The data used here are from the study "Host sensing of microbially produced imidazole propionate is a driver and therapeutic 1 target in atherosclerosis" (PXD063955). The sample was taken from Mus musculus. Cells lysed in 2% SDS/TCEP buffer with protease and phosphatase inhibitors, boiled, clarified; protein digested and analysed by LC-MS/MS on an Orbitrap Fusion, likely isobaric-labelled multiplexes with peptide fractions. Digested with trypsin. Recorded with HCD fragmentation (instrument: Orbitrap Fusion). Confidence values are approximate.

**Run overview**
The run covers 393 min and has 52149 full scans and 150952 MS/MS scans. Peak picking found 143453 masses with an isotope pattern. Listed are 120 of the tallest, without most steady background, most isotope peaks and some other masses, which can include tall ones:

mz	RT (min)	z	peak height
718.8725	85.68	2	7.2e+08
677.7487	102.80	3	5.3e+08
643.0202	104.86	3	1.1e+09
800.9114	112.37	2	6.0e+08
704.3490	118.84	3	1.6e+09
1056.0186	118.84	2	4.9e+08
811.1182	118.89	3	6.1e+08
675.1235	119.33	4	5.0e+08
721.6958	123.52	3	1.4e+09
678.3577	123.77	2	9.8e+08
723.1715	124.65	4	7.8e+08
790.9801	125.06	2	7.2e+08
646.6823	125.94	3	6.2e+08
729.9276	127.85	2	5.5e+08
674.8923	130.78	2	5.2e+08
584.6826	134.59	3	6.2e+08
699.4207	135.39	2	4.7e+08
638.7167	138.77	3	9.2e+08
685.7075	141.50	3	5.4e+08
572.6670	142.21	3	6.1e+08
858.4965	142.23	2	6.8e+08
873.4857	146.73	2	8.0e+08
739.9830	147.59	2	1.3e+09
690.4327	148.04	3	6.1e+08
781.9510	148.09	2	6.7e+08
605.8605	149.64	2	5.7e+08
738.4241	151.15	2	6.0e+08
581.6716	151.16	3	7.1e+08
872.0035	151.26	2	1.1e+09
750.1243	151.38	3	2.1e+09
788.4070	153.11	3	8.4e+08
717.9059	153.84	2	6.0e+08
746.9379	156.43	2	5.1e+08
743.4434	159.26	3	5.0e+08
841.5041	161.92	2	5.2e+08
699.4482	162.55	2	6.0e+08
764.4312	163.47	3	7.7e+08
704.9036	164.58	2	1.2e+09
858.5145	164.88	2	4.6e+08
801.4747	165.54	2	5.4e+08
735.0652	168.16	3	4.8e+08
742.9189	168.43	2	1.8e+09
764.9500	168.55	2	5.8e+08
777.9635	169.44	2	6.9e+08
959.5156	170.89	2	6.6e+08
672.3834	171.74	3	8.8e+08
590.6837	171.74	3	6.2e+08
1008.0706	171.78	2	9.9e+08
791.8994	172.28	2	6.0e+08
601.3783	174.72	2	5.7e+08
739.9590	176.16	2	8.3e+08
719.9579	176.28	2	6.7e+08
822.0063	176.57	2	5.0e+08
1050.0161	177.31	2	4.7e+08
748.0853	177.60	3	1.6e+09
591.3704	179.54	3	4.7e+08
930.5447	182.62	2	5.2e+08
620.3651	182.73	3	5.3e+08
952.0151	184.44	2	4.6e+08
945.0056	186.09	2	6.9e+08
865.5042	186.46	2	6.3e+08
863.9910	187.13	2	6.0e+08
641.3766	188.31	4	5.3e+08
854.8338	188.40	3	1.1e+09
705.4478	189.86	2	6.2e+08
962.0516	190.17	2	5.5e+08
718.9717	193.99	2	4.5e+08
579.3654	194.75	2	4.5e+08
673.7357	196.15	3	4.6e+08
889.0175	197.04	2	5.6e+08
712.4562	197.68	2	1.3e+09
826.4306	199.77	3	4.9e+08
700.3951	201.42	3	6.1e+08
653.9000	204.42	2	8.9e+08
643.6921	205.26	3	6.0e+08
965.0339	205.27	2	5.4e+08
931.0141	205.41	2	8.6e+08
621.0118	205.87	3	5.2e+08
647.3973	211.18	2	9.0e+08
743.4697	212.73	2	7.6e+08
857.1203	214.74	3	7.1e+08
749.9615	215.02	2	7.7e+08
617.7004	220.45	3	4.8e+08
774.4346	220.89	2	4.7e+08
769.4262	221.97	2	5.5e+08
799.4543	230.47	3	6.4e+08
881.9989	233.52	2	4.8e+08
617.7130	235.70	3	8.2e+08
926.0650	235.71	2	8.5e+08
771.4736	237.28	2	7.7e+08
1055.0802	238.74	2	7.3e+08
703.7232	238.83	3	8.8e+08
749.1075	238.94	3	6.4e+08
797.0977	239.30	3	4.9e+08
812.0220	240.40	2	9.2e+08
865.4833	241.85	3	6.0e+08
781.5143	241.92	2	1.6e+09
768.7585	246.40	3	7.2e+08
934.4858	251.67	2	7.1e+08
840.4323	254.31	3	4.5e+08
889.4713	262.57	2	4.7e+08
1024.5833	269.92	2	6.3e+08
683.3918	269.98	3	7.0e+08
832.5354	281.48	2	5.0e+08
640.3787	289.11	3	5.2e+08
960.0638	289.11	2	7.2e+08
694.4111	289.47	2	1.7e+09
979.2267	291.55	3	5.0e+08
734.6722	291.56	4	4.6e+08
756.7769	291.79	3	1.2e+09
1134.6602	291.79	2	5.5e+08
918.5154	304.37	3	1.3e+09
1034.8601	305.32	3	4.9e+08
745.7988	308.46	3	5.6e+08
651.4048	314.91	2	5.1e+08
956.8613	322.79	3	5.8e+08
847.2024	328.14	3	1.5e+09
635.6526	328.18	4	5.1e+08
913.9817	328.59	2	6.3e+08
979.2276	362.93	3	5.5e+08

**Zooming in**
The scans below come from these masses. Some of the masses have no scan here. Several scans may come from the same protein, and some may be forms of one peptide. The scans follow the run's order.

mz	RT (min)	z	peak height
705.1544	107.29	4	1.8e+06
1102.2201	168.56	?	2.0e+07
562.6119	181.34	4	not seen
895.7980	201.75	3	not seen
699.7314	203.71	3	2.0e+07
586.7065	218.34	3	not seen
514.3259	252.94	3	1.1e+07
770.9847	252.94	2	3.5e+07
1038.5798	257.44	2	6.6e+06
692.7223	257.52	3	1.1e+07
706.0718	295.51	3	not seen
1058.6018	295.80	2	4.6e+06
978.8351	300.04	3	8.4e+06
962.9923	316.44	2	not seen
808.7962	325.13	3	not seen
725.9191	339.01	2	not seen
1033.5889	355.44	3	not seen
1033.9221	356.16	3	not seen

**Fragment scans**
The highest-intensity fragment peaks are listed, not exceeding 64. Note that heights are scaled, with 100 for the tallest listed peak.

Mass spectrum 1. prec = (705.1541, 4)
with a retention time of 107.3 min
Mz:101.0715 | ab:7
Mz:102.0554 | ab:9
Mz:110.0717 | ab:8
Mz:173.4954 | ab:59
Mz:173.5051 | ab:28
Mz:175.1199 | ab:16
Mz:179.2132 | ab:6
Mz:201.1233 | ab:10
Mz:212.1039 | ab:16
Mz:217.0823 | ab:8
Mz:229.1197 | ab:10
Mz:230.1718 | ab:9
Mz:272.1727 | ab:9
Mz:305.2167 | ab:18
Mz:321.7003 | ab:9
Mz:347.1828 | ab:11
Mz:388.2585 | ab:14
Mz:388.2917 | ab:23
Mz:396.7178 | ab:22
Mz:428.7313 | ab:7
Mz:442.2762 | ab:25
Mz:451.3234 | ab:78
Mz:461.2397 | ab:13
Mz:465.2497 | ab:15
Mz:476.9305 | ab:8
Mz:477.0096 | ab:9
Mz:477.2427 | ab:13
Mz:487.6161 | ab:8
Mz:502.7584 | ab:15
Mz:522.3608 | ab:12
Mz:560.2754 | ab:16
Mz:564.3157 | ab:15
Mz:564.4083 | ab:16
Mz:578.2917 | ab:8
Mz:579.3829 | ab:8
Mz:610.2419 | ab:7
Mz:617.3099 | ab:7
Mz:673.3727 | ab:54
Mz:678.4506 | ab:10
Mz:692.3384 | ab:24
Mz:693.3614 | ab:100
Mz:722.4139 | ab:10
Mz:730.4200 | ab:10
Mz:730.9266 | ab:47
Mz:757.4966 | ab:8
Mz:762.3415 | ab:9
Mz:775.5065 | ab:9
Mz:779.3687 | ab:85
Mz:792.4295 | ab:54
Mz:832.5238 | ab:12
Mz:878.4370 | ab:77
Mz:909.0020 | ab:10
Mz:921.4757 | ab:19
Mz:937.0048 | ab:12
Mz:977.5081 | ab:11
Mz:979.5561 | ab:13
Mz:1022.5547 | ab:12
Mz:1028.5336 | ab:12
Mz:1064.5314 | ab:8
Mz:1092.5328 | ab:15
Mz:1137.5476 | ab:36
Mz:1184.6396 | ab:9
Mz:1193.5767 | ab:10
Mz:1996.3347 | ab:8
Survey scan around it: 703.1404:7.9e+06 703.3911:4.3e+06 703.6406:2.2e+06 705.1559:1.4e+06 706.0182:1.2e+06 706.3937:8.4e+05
Best match: [TMTpro]-HVTEQEK[TMTpro]PEEGLGPNIK[TMTpro] (0.99)
Assignments: 451.3234: y(1)+ | 730.9266: b(7)++ | 442.2762: b(1)+ | 305.2167: tag ion | 564.4083: y(2)+ | 388.2585: y(4)++ | 1028.5336: b(6)+ | 937.0048: b(11)++ | 832.5238: y(5)+ | 678.4506: y(3)+ | 722.4139: b(7)-NH3++ | 775.5065: y(4)+ | 102.0554: Imm-E | 321.7003: b(3)++ | 487.6161: b(7)+++ | 110.0717: Imm-H | 757.4966: y(4)-H2O+ | 101.0715: Imm-Q
Further peaks fit a co-eluting peptide: [TMTpro]-C[Carbamidomethyl]VEVETDVVSNTSGSAR (3+, m/z 705.35): 175.1199: y(1)+ | 477.2427: y(5)+ | 564.3157: b(2)+ | 578.2917: y(6)+ | 692.3384: y(7)+ | 693.3614: b(3)+ | 779.3687: y(8)+ | 792.4295: b(4)+ | 878.4370: y(9)+ | 921.4757: b(5)+ | 977.5081: y(10)+ | 1092.5328: y(11)+ | 1137.5476: b(7)+ | 1193.5767: y(12)+

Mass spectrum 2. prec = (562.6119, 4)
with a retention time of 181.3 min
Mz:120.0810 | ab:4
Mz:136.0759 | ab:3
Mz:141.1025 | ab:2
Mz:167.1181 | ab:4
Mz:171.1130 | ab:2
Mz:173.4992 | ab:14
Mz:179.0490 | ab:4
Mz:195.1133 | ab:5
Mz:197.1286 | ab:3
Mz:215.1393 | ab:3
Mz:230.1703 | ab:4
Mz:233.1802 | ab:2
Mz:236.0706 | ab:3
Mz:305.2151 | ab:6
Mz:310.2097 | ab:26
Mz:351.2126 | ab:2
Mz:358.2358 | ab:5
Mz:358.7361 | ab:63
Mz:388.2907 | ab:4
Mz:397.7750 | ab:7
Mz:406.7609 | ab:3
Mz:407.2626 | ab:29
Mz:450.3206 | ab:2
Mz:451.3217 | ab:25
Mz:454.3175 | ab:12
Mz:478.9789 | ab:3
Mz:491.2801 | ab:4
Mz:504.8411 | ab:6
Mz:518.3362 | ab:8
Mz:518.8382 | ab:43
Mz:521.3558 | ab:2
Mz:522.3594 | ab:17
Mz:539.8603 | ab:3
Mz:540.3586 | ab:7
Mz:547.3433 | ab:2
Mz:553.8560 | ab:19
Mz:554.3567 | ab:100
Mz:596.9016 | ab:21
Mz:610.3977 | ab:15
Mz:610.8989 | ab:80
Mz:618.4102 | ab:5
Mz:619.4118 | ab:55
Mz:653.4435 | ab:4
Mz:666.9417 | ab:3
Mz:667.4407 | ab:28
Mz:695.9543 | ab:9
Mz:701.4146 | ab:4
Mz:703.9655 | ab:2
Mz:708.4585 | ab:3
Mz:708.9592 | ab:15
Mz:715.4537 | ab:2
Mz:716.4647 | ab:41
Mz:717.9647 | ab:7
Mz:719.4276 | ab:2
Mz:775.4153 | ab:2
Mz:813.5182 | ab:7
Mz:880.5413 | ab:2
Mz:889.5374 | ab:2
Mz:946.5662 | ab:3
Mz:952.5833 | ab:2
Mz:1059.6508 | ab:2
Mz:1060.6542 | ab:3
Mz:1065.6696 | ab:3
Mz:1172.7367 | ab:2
Best match: [TMTpro]-GK[TMTpro]LEAIITPPPAK[TMTpro] (0.99)
Assignments: 554.3567: b(5)++ | 610.8989: b(6)++ | 358.7361: y(4)++ | 619.4118: y(3)+ | 518.8382: b(4)++ | 716.4647: y(4)+ | 407.2626: y(5)++ | 667.4407: b(7)++ | 310.2097: y(3)++ | 451.3217: y(1)+ | 522.3594: y(2)+ | 708.9592: b(8)-H2O++ | 454.3175: b(3)++ | 397.7750: b(2)++ | 813.5182: y(5)+ | 717.9647: b(8)++ | 305.2151: tag ion | 195.1133: int PP | 167.1181: int PP-CO | 215.1393: int IT | 197.1286: int IT-H2O

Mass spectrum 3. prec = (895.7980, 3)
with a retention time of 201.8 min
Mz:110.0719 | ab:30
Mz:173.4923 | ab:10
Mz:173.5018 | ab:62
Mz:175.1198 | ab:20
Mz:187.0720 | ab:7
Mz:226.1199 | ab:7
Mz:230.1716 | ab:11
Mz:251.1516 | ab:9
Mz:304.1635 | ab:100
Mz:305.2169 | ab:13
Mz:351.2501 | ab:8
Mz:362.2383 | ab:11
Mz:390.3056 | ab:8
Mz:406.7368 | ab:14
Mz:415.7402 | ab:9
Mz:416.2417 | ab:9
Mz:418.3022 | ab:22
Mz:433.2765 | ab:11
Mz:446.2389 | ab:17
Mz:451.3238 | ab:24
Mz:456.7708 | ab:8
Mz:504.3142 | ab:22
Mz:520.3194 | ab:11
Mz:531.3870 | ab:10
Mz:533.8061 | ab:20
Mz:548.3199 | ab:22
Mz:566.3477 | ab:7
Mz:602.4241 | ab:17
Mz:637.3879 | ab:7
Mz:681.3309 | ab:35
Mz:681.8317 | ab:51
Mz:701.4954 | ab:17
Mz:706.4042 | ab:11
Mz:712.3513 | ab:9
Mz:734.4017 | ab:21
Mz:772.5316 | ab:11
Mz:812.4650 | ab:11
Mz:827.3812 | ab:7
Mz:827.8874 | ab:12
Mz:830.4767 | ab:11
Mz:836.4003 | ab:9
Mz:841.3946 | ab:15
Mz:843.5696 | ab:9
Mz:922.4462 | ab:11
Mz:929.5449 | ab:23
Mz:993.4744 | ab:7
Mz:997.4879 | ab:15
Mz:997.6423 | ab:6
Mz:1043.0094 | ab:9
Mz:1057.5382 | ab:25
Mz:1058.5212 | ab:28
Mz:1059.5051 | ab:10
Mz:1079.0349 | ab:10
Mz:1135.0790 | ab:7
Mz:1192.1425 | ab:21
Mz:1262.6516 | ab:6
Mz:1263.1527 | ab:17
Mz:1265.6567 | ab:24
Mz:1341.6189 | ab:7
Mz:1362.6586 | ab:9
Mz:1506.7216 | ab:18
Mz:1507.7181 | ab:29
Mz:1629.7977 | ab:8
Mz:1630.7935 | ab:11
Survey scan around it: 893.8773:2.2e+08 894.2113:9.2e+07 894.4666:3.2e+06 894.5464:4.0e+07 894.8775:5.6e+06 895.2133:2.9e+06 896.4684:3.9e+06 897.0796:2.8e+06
Best match: [TMTpro]-QAPQTVHLPSGETLDVFDAAER (0.90)
Assignments: 304.1635: y(2)+ | 110.0719: Imm-H | 1507.7181: y(14)+ isotope | 929.5449: b(6)+ | 504.3142: b(2)+ | 533.8061: b(7)++ | 175.1198: y(1)+ | 1506.7216: y(14)+ | 446.2389: y(4)+ | 305.2169: tag ion | 433.2765: b(1)+ | 830.4767: b(5)+ | 812.4650: b(5)-H2O+
Further peaks fit a co-eluting peptide: [TMTpro]-LLAVAATAPPDAPNREEVFDER (3+, m/z 895.81): 531.3870: b(2)+ | 602.4241: b(3)+ | 701.4954: b(4)+ | 772.5316: b(5)+ | 843.5696: b(6)+

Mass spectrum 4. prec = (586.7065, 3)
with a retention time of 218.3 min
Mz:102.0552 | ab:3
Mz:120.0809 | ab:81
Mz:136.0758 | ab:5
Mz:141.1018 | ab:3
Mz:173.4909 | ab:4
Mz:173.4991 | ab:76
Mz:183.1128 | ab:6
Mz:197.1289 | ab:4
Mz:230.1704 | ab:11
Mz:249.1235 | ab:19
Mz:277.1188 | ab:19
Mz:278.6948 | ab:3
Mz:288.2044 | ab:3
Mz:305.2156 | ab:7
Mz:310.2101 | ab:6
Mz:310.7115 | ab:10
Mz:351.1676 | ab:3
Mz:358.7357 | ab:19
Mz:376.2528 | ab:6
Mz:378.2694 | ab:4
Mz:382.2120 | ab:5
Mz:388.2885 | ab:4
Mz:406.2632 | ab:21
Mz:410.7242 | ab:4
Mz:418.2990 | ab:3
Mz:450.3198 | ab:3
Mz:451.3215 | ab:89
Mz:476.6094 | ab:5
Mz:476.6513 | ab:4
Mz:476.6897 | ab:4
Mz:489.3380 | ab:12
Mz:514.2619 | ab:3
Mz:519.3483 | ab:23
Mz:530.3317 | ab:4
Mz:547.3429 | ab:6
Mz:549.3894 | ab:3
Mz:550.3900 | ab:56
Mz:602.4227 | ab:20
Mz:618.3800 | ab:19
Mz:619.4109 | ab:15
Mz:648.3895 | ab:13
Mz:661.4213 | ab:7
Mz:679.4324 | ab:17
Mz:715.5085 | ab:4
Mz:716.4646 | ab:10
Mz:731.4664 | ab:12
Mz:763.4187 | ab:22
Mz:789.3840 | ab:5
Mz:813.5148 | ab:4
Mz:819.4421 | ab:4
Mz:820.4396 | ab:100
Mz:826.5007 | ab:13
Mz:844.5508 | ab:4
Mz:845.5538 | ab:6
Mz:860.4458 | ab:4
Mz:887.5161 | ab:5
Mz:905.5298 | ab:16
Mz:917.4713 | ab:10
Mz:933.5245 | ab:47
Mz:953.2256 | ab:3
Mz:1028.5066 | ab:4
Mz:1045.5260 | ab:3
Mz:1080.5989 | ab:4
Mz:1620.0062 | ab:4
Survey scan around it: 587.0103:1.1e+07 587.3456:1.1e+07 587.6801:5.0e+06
Against scan 2, the neutral mass is about 489.32 Da lighter. The peaks in common include scan 2's y(1)+, y(3)+, y(3)++, y(4)+, y(4)++ and y(5)+.
Best match: [TMTpro]-LEAIITPPPAK[TMTpro] (0.99)
Assignments: 451.3215: y(1)+ | 519.3483: a(2)+ | 618.3800: b(3)+ | 358.7357: y(4)++ | 619.4109: y(3)+ | 731.4664: b(4)+ | 716.4646: y(4)+ | 305.2156: tag ion | 547.3429: b(2)+ | 310.2101: y(3)++ | 844.5508: b(5)+ | 813.5148: y(5)+ | 418.2990: b(1)+ | 102.0552: Imm-E

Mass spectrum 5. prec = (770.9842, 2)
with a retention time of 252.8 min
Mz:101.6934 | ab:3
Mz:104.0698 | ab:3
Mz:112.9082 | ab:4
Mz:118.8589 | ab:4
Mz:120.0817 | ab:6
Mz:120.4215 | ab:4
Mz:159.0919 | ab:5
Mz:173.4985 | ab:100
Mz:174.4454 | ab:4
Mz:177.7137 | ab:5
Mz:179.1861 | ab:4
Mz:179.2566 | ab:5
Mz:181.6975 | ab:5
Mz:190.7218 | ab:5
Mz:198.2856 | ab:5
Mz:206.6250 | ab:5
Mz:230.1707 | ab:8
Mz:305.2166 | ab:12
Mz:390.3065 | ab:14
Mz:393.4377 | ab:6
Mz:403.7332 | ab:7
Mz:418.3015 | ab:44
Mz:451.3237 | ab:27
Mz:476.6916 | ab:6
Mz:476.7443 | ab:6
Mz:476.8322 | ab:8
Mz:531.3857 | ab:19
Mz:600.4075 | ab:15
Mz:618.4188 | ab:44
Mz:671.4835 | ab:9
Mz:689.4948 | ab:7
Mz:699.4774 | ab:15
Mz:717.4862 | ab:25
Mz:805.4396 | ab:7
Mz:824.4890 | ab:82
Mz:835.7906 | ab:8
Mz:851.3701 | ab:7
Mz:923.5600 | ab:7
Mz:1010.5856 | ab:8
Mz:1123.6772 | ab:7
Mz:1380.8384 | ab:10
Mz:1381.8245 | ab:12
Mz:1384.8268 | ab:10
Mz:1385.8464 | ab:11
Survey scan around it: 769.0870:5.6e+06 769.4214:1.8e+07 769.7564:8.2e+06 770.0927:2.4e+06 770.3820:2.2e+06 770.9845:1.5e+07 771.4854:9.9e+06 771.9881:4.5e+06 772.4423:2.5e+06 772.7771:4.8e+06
Best match: [TMTpro]-LLSVPFEK[TMTpro] (0.99)
Assignments: 824.4890: y(4)+ | 418.3015: b(1)+ | 618.4188: b(3)+ | 451.3237: y(1)+ | 717.4862: b(4)+ | 531.3857: b(2)+ | 600.4075: b(3)-H2O+ | 699.4774: b(4)-H2O+ | 390.3065: a(1)+ | 305.2166: tag ion | 1010.5856: y(6)+ | 1123.6772: y(7)+ | 689.4948: a(4)+ | 923.5600: y(5)+ | 120.0817: Imm-F

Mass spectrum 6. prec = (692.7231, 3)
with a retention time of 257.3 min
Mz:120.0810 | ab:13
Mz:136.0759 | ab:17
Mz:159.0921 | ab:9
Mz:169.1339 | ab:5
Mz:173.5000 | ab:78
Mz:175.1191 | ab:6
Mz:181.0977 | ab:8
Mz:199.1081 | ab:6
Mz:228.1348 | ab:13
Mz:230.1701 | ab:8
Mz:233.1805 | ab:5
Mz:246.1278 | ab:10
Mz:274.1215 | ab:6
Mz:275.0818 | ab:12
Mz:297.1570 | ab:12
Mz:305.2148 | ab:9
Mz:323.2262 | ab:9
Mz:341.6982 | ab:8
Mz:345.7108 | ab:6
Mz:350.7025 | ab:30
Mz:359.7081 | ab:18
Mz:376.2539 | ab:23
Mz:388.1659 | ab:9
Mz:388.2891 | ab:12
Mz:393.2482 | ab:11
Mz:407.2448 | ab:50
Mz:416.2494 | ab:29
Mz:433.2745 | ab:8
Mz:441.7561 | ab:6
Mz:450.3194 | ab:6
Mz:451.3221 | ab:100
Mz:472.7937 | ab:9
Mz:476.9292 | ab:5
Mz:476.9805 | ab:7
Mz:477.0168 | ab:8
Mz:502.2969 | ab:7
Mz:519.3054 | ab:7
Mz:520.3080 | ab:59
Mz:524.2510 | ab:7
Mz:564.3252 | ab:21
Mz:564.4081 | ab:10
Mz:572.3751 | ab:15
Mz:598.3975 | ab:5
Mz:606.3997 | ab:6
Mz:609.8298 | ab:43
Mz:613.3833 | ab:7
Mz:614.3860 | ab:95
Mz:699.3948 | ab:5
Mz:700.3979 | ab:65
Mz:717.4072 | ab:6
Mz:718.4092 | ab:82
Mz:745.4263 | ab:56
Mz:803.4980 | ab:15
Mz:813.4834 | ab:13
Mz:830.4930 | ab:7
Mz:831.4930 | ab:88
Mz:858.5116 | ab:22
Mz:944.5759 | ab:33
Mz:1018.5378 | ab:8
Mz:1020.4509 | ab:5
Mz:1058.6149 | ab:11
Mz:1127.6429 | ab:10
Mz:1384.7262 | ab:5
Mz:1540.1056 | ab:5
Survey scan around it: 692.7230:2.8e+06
Best match: [TMTpro]-AGSPTLLNC[Carbamidomethyl]LMYK[TMTpro] (0.99)
Assignments: 451.3221: y(1)+ | 614.3860: y(2)+ | 831.4930: b(6)+ | 718.4092: b(5)+ | 700.3979: b(5)-H2O+ | 520.3080: b(3)+ | 745.4263: y(3)+ | 944.5759: b(7)+ | 376.2539: b(1)+ | 858.5116: y(4)+ | 136.0759: Imm-Y | 803.4980: a(6)+ | 813.4834: b(6)-H2O+ | 228.1348: int LN | 275.0818: int NC[Carbamidomethyl] | 1058.6149: b(8)+ | 246.1278: int C[Carbamidomethyl]L-CO | 305.2148: tag ion | 388.1659: int LNC[Carbamidomethyl] | 433.2745: b(2)+ | 181.0977: int PT-H2O | 1018.5378: y(5)+ | 502.2969: b(3)-H2O+ | 199.1081: int PT | 274.1215: int C[Carbamidomethyl]L

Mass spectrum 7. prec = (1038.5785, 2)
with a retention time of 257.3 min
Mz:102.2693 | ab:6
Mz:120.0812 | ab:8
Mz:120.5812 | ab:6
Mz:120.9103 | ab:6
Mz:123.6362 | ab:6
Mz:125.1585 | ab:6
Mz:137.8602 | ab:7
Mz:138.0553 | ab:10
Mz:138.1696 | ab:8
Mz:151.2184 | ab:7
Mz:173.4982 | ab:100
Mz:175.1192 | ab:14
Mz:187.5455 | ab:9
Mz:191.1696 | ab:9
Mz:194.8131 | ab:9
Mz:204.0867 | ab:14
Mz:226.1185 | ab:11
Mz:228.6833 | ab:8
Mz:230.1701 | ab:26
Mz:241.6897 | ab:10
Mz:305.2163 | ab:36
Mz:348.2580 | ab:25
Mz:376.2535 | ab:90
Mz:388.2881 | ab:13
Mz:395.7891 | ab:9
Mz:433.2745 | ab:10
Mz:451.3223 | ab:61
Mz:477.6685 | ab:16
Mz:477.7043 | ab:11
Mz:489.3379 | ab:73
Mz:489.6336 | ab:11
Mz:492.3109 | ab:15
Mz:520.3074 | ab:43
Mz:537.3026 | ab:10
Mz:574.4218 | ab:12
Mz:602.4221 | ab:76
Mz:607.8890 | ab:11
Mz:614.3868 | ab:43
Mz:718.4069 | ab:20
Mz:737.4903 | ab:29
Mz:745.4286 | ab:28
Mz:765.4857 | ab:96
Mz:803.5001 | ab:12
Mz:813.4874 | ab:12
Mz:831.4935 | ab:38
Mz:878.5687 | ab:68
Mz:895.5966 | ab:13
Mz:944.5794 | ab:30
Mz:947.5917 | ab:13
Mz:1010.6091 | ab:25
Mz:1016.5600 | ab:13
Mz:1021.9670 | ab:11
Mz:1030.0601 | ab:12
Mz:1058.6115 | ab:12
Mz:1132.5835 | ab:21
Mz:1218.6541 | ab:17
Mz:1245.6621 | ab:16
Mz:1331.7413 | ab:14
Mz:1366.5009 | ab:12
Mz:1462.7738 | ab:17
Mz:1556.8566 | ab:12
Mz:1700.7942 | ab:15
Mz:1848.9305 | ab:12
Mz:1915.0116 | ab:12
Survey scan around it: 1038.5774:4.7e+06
Same neutral mass as scan 6, at another charge and at about the same time. Recurring here: that scan's b(3)+, b(5)+, b(6)+, b(7)+, b(8)+, y(1)+, y(2)+ and y(3)+.
Best match: [TMTpro]-AGSPTLLNC[Carbamidomethyl]LMYK[TMTpro] (0.99)
Assignments: 376.2535: b(1)+ | 451.3223: y(1)+ | 614.3868: y(2)+ | 520.3074: b(3)+ | 831.4935: b(6)+ | 305.2163: tag ion | 944.5794: b(7)+ | 745.4286: y(3)+ | 348.2580: a(1)+ | 1132.5835: y(6)+ | 718.4069: b(5)+ | 1218.6541: b(9)+ | 1462.7738: b(11)+ | 1245.6621: y(7)+ | 492.3109: a(3)+ | 1331.7413: b(10)+ | 803.5001: a(6)+ | 1058.6115: b(8)+ | 1556.8566: y(10)+ | 813.4874: b(6)-H2O+ | 1030.0601: prec-NH3++ | 433.2745: b(2)+

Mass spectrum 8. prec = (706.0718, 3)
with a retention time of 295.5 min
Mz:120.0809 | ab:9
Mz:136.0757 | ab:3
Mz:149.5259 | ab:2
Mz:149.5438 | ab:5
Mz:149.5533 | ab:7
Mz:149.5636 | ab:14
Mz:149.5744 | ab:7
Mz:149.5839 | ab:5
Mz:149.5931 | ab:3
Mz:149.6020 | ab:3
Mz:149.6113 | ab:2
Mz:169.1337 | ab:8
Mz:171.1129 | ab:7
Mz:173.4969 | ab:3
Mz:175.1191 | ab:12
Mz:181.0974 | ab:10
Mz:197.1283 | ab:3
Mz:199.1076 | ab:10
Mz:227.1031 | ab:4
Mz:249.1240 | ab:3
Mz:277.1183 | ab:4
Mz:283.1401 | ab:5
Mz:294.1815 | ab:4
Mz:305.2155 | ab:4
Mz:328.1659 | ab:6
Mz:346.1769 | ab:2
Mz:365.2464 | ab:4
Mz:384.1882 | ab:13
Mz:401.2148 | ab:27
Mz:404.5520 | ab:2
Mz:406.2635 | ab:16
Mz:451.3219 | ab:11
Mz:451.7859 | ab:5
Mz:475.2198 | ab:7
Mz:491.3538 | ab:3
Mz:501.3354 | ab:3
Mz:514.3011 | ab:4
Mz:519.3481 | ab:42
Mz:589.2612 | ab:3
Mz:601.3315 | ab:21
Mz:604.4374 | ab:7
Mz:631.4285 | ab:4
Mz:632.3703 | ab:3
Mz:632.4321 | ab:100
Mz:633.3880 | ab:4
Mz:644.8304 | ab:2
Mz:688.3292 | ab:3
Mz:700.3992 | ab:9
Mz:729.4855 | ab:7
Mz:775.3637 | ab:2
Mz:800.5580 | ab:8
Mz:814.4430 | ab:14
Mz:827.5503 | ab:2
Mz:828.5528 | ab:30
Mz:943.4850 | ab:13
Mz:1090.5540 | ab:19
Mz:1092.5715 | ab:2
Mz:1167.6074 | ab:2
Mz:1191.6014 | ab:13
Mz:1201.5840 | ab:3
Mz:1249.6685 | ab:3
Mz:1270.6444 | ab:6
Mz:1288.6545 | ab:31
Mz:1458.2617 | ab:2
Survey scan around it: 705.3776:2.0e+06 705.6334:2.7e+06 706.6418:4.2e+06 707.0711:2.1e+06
Best match: [TMTpro]-TLLPVPTFENVSIPER (0.99)
Assignments: 632.4321: b(3)+ | 519.3481: b(2)+ | 1288.6545: y(11)+ | 828.5528: b(5)+ | 401.2148: y(3)+ | 601.3315: y(5)+ | 1090.5540: y(9)+ | 406.2635: b(1)+ | 814.4430: y(7)+ | 384.1882: y(3)-NH3+ | 943.4850: y(8)+ | 1191.6014: y(10)+ | 175.1191: y(1)+ | 199.1076: int PT | 181.0974: int PT-H2O | 700.3992: y(6)+ | 120.0809: Imm-F | 169.1337: int PV-CO | 800.5580: a(5)+ | 171.1129: int PT-CO | 475.2198: int PTFE | 729.4855: b(4)+ | 604.4374: a(3)+ | 328.1659: int PTF-H2O | 1270.6444: y(11)-H2O+ | 514.3011: y(4)+ | 227.1031: int PE | 277.1183: int FE | 294.1815: int PVP | 305.2155: tag ion | 197.1283: int PV | 501.3354: b(2)-H2O+ | 491.3538: a(2)+ | 249.1240: int TF | 688.3292: int PTFENV | 589.2612: int PTFEN | 644.8304: y(11)++ | 346.1769: int PTF

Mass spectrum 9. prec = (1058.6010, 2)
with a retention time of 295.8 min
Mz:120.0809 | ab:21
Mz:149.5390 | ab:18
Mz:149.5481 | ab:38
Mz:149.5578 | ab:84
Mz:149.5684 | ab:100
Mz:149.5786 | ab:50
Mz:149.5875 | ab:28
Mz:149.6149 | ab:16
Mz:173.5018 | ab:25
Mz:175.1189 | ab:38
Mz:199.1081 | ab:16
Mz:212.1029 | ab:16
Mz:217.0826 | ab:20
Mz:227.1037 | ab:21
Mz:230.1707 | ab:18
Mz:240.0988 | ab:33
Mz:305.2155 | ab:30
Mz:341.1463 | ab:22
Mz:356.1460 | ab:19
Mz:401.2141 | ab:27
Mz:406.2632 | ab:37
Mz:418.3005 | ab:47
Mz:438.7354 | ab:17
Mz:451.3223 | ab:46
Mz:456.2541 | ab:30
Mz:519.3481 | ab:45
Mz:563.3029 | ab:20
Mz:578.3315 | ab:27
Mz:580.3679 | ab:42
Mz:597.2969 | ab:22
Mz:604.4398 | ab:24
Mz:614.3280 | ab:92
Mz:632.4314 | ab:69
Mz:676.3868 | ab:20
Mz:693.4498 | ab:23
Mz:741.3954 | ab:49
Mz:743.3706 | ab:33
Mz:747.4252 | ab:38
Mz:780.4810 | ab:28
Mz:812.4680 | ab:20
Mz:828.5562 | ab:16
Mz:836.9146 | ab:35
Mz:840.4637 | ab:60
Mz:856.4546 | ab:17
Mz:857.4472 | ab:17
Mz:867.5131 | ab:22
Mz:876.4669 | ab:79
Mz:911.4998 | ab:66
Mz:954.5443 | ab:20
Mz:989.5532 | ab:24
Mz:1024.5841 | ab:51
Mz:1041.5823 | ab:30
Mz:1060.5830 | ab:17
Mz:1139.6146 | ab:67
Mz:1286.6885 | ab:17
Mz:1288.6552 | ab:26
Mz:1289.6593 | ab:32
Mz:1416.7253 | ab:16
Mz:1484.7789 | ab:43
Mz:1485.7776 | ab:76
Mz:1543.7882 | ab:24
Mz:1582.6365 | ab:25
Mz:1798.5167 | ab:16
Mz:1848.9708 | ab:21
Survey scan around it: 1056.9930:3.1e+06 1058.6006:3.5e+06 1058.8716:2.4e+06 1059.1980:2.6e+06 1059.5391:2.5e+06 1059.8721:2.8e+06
Same neutral mass as scan 8, at another charge and at about the same time. The peaks in common include scan 8's b(1)+, b(2)+, b(3)+, b(5)+, y(1)+, y(3)+ and y(11)+.
Best match: [TMTpro]-TLLPVPTFENVSIPER (0.90)
Assignments: 1485.7776: y(13)+ isotope | 632.4314: b(3)+ | 519.3481: b(2)+ | 1484.7789: y(13)+ | 175.1189: y(1)+ | 406.2632: b(1)+ | 1289.6593: y(11)+ isotope | 305.2155: tag ion | 401.2141: y(3)+ | 1288.6552: y(11)+ | 604.4398: a(3)+ | 120.0809: Imm-F | 828.5562: b(5)+
Further peaks fit a co-eluting peptide: [TMTpro]-LC[Carbamidomethyl]YVALDFEQEM[Oxidation]ATAASSSSLEK[TMTpro] (3+, m/z 1058.87): 451.3223: y(1)+ | 578.3315: b(2)+ | 580.3679: y(2)+ | 693.4498: y(3)+ | 741.3954: b(3)+ | 780.4810: y(4)+ | 840.4637: b(4)+ | 867.5131: y(5)+ | 911.4998: b(5)+ | 954.5443: y(6)+ | 1024.5841: b(6)+ | 1041.5823: y(7)+ | 1139.6146: b(7)+ | 1286.6885: b(8)+ | 1543.7882: b(10)+

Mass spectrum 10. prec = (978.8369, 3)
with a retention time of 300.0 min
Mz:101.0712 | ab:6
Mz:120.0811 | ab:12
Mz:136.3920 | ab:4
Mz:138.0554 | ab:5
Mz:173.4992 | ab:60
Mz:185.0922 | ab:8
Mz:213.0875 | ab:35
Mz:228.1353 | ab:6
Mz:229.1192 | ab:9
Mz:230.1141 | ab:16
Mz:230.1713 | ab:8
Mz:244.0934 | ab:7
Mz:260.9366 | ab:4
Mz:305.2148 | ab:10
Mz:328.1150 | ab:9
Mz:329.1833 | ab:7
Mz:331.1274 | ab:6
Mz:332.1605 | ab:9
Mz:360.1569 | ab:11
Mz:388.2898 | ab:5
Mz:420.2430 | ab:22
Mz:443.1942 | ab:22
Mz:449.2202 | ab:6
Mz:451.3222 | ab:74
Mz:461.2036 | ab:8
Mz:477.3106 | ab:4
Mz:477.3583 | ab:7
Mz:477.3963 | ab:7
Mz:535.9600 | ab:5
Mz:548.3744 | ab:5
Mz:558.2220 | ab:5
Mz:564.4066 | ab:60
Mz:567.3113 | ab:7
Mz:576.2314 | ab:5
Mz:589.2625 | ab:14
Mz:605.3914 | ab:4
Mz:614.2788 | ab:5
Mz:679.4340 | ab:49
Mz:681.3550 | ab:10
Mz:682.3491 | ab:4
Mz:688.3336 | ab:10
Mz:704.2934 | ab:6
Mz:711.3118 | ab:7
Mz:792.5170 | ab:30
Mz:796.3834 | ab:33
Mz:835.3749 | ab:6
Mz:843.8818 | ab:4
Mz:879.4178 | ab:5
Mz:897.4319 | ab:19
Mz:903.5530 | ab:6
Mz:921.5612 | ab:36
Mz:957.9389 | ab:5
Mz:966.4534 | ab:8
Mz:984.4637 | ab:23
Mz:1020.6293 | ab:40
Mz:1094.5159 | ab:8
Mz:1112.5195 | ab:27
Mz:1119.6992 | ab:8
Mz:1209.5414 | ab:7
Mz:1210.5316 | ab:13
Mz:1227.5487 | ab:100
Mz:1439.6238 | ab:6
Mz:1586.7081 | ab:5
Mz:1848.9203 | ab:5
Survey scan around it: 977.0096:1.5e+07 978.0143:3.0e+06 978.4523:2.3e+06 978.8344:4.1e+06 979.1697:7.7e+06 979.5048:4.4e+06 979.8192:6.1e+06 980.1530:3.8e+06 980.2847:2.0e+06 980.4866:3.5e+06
Best match: [TMTpro]-DFNDTSQDPDFTQVVELDLK[TMTpro] (0.99)
Assignments: 1227.5487: b(8)+ | 451.3222: y(1)+ | 564.4066: y(2)+ | 679.4340: y(3)+ | 1020.6293: y(6)+ | 921.5612: y(5)+ | 213.0875: int DP | 796.3834: b(4)+ | 792.5170: y(4)+ | 1112.5195: b(7)+ | 984.4637: b(6)+ | 420.2430: b(1)+ | 897.4319: b(5)+ | 230.1141: int TQ | 589.2625: int PDFTQ | 1210.5316: b(8)-NH3+ | 120.0811: Imm-F | 360.1569: int PDF | 681.3550: b(3)+ | 688.3336: int PDFTQV | 305.2148: tag ion | 328.1150: int DPD | 229.1192: int VE | 1119.6992: y(7)+ | 461.2036: int PDFT | 1094.5159: b(7)-H2O+ | 185.0922: int DP-CO | 966.4534: b(6)-H2O+ | 329.1833: int TQV | 567.3113: b(2)+ | 244.0934: int QD | 1209.5414: b(8)-H2O+ | 1439.6238: b(10)+ | 903.5530: y(5)-H2O+ | 101.0712: Imm-Q | 228.1353: int QV | 331.1274: int NDT | 879.4178: b(5)-H2O+ | 1586.7081: b(11)+

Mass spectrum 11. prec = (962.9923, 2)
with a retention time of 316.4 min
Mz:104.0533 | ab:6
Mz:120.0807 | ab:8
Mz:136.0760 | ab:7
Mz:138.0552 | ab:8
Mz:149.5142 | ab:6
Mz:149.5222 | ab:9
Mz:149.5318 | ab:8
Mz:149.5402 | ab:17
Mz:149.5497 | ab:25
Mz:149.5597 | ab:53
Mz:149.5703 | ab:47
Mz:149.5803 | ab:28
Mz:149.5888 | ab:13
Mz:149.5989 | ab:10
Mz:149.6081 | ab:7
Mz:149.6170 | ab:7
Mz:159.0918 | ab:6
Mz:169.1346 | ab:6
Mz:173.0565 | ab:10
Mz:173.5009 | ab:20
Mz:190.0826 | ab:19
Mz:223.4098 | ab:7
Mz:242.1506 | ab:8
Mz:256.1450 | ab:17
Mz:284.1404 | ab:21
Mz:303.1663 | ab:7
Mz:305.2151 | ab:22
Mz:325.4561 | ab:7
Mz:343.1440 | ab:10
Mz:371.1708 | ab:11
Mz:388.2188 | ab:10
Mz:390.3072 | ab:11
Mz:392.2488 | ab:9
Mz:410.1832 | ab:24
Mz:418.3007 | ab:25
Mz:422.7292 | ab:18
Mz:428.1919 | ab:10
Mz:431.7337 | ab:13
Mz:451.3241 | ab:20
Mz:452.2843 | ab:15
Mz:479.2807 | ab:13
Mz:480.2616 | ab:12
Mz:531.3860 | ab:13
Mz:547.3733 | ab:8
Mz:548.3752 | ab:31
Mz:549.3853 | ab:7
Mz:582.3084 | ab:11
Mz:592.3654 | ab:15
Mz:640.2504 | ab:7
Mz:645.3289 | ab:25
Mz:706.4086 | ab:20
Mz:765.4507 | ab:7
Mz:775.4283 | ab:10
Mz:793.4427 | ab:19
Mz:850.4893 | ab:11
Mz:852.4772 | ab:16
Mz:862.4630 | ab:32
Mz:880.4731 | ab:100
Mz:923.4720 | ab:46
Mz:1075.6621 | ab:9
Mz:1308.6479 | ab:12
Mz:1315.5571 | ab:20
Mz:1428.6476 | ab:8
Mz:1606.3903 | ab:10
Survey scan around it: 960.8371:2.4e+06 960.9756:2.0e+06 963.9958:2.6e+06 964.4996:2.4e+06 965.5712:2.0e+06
Best match: [TMTpro]-SSLNSSPWSGLMALGN (0.99)
Assignments: 880.4731: b(6)+ | 862.4630: b(6)-H2O+ | 305.2151: tag ion | 706.4086: b(4)+ | 190.0826: y(2)+ | 793.4427: b(5)+ | 852.4772: a(6)+ | 592.3654: b(3)+ | 479.2807: b(2)+ | 371.1708: int SPW | 173.0565: y(2)-NH3+ | 428.1919: int PWSG | 775.4283: b(5)-H2O+ | 392.2488: b(1)+ | 242.1506: int ALG | 765.4507: a(5)+ | 303.1663: y(3)+ | 104.0533: Imm-M | 159.0918: Imm-W

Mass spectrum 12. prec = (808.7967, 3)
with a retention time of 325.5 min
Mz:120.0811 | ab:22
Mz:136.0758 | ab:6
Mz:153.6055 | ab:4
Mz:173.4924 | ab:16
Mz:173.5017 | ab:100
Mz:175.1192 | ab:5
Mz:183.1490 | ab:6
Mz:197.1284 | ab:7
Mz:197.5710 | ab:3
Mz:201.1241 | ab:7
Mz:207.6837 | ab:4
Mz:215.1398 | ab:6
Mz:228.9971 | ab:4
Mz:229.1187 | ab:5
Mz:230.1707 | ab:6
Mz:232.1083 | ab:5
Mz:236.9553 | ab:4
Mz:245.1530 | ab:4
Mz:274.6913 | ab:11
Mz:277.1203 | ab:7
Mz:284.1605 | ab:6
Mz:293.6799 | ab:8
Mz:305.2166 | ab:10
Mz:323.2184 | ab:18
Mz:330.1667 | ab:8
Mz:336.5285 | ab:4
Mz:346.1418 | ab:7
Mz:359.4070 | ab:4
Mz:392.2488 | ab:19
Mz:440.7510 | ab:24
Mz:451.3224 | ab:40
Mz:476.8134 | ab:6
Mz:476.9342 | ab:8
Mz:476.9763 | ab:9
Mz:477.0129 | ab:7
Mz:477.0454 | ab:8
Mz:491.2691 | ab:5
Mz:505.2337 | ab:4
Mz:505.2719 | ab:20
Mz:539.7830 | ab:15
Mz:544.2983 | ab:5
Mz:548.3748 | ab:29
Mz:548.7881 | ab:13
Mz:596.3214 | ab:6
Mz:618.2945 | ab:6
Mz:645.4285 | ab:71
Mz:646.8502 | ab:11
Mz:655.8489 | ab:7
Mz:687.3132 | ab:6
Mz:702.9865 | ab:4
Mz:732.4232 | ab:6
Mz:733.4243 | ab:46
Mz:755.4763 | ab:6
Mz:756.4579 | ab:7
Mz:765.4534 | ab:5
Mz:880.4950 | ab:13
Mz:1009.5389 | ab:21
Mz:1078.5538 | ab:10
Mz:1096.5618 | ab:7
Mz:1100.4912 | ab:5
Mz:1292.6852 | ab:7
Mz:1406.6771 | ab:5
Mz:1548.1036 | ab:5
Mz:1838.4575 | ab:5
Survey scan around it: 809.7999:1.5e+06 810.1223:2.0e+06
Best match: [TMTpro]-SPPFFESLTLDLQPPK[TMTpro] (0.99)
Assignments: 645.4285: y(3)+ | 733.4243: b(4)+ | 451.3224: y(1)+ | 548.3748: y(2)+ | 120.0811: Imm-F | 1009.5389: b(6)+ | 392.2488: b(1)+ | 323.2184: y(3)++ | 880.4950: b(5)+ | 274.6913: y(2)++ | 305.2166: tag ion | 1078.5538: b(7)-H2O+ | 330.1667: int ESL | 756.4579: y(4)-NH3+ | 201.1241: int SL | 197.1284: int LT-H2O | 277.1203: int FE | 1292.6852: b(9)-H2O+ | 1096.5618: b(7)+ | 215.1398: int LT | 755.4763: y(4)-H2O+ | 618.2945: int PPFFE | 229.1187: int LD

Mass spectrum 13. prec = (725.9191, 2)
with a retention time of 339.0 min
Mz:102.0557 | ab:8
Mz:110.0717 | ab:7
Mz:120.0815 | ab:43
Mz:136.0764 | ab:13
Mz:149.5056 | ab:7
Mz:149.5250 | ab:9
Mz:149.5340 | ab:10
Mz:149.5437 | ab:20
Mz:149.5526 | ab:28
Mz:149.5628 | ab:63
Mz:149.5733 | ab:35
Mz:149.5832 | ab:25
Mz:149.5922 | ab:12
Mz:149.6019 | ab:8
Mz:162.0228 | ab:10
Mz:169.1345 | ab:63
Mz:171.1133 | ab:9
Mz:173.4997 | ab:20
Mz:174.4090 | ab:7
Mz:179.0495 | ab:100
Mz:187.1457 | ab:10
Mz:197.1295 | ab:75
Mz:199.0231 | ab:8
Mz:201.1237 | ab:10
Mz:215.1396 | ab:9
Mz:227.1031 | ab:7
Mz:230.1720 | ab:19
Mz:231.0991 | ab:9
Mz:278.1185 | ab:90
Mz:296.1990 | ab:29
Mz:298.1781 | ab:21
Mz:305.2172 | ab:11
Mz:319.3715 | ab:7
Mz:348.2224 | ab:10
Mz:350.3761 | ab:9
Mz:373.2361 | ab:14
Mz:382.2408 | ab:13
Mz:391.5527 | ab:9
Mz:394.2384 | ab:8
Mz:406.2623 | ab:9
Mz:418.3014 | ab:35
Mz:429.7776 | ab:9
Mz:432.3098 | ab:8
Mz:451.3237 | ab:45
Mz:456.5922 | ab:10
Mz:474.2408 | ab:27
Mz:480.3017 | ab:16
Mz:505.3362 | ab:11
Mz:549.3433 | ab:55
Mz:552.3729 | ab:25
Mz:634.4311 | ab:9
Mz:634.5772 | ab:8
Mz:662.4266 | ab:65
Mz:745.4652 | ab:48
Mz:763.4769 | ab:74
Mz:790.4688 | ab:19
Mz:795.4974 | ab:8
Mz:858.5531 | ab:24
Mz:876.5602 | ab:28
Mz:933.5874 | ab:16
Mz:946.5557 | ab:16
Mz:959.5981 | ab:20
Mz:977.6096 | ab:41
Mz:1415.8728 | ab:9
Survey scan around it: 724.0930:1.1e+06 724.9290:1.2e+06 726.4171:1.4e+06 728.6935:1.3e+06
Best match: [TMTpro]-LMLTLTPVVC[Carbamidomethyl] (0.99)
Assignments: 179.0495: y(1)+ | 278.1185: y(2)+ | 197.1295: int PV | 763.4769: b(4)+ | 662.4266: b(3)+ | 169.1345: int PV-CO | 549.3433: b(2)+ | 745.4652: b(4)-H2O+ | 977.6096: b(6)+ | 418.3014: b(1)+ | 296.1990: int PVV | 876.5602: b(5)+ | 474.2408: y(4)+ | 858.5531: b(5)-H2O+ | 298.1781: int TPV | 959.5981: b(6)-H2O+ | 305.2172: tag ion | 187.1457: int LT-CO | 215.1396: int LT | 634.4311: a(3)+

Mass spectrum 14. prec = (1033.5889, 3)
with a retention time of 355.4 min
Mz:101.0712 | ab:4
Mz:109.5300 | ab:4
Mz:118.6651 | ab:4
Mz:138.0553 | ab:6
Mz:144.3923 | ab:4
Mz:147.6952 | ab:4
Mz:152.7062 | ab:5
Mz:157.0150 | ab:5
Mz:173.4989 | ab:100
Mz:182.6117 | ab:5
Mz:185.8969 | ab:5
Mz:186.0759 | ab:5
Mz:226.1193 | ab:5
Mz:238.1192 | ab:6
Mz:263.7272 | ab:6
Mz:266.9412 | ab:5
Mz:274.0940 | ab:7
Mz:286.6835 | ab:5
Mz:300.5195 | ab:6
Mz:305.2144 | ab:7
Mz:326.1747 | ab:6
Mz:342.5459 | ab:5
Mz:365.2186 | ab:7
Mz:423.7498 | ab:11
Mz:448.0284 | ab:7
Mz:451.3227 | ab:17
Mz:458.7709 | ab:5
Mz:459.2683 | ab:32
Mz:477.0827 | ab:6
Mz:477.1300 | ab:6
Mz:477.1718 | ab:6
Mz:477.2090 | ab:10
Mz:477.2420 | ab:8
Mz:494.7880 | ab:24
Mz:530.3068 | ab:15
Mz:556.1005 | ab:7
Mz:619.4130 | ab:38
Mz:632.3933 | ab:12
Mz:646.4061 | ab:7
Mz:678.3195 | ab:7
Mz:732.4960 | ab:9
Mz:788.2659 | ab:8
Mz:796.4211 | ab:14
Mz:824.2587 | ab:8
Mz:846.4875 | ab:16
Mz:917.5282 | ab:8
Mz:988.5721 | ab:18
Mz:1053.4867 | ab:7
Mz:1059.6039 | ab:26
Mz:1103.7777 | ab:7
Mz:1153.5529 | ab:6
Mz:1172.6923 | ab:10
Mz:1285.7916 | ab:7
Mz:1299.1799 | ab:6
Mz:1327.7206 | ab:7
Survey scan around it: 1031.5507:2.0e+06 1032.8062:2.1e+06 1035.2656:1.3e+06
Best match: [TMTpro]-EVLAEAAAILEPVGLQEEAELPAK[TMTpro] (0.90)
Assignments: 619.4130: y(3)+ | 1059.6039: b(8)+ | 988.5721: b(7)+ | 451.3227: y(1)+ | 846.4875: b(5)+ | 1172.6923: b(9)+ | 732.4960: y(4)+ | 917.5282: b(6)+ | 1285.7916: b(10)+ | 305.2144: tag ion | 646.4061: b(3)+ | 326.1747: int EPV | 101.0712: Imm-Q

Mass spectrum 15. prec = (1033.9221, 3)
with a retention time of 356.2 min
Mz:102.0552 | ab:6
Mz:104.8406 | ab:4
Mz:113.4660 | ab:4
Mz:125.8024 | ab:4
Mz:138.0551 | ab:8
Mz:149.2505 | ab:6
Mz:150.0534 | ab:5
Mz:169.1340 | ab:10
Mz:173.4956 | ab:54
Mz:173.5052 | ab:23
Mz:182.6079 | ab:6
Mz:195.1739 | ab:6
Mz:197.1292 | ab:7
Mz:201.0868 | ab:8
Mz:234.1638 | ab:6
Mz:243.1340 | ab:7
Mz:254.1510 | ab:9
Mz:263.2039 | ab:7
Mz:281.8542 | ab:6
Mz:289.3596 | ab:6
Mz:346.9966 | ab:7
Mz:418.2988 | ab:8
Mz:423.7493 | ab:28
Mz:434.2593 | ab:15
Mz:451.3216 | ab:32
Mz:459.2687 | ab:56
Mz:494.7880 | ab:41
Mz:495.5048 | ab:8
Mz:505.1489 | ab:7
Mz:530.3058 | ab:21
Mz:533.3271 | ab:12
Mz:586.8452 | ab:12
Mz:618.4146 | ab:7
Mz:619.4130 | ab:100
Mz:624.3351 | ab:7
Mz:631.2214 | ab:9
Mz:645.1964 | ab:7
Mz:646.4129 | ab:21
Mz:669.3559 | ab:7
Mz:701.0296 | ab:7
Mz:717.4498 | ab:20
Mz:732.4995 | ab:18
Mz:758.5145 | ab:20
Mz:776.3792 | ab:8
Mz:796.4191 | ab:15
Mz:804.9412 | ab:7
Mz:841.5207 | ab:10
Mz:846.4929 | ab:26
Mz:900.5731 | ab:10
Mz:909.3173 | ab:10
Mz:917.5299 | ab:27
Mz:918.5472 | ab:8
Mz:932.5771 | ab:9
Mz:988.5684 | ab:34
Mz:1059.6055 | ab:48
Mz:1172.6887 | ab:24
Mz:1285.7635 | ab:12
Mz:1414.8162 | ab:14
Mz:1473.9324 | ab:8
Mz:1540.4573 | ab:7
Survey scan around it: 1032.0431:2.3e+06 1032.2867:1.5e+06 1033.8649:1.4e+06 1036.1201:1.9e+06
Best match: [TMTpro]-EVLAEAAAILEPVGLQEEAELPAK[TMTpro] picked at isotope +1 (0.98)
Assignments: 619.4130: y(3)+ | 1059.6055: b(8)+ | 988.5684: b(7)+ | 451.3216: y(1)+ | 917.5299: b(6)+ | 846.4929: b(5)+ | 1172.6887: b(9)+ | 646.4129: b(3)+ | 717.4498: b(4)+ | 732.4995: y(4)+ | 434.2593: b(1)+ | 1414.8162: b(11)+ | 533.3271: b(2)+ | 1285.7635: b(10)+ | 169.1340: int PV-CO | 932.5771: y(6)+ | 254.1510: int PVG | 201.0868: int AE | 197.1292: int PV | 624.3351: int PVGLQE | 618.4146: a(3)+ | 243.1340: int LE | 102.0552: Imm-E

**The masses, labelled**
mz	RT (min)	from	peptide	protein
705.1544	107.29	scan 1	[TMTpro]-HVTEQEK[TMTpro]PEEGLGPNIK[TMTpro]	Stt3b
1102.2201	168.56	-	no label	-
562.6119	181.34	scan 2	[TMTpro]-GK[TMTpro]LEAIITPPPAK[TMTpro]	Macroh2a1
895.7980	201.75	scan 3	[TMTpro]-QAPQTVHLPSGETLDVFDAAER	Aco1
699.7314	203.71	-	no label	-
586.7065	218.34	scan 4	[TMTpro]-LEAIITPPPAK[TMTpro]	Macroh2a1
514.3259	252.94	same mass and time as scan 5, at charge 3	[TMTpro]-LLSVPFEK[TMTpro]	Pgls
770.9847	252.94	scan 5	[TMTpro]-LLSVPFEK[TMTpro]	Pgls
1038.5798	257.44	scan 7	[TMTpro]-AGSPTLLNC[Carbamidomethyl]LMYK[TMTpro]	Stt3b
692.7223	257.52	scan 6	[TMTpro]-AGSPTLLNC[Carbamidomethyl]LMYK[TMTpro]	Stt3b
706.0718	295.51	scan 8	[TMTpro]-TLLPVPTFENVSIPER	Mrpl16
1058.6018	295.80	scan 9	[TMTpro]-TLLPVPTFENVSIPER	Mrpl16
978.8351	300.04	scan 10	[TMTpro]-DFNDTSQDPDFTQVVELDLK[TMTpro]	Aco1
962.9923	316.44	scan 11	[TMTpro]-SSLNSSPWSGLMALGN	Stt3b
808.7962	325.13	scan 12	[TMTpro]-SPPFFESLTLDLQPPK[TMTpro]	Aco1
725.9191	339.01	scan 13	[TMTpro]-LMLTLTPVVC[Carbamidomethyl]	Stt3b
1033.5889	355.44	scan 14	[TMTpro]-EVLAEAAAILEPVGLQEEAELPAK[TMTpro]	Zwint
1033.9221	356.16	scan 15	[TMTpro]-EVLAEAAAILEPVGLQEEAELPAK[TMTpro] picked at isotope +1	Zwint

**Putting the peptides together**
- Scans 1, 6, 7, 11 and 13: 4 peptides of Dolichyl-diphosphooligosaccharide--protein glycosyltransferase subunit STT3B (Stt3b, Q3TDQ1). These scans cover residues 13-28, 457-466, 517-533 and 704-716 of its 823 residues.
- Scans 2 and 4: 2 peptides of Core histone macro-H2A.1 (Macroh2a1, Q9QZQ8). These scans cover residues 122-134 of its 369 residues.
- Scans 3, 10 and 12: 3 peptides of Cytoplasmic aconitate hydratase (Aco1, P28271). These scans cover residues 345-364, 645-660 and 737-758 of its 889 residues.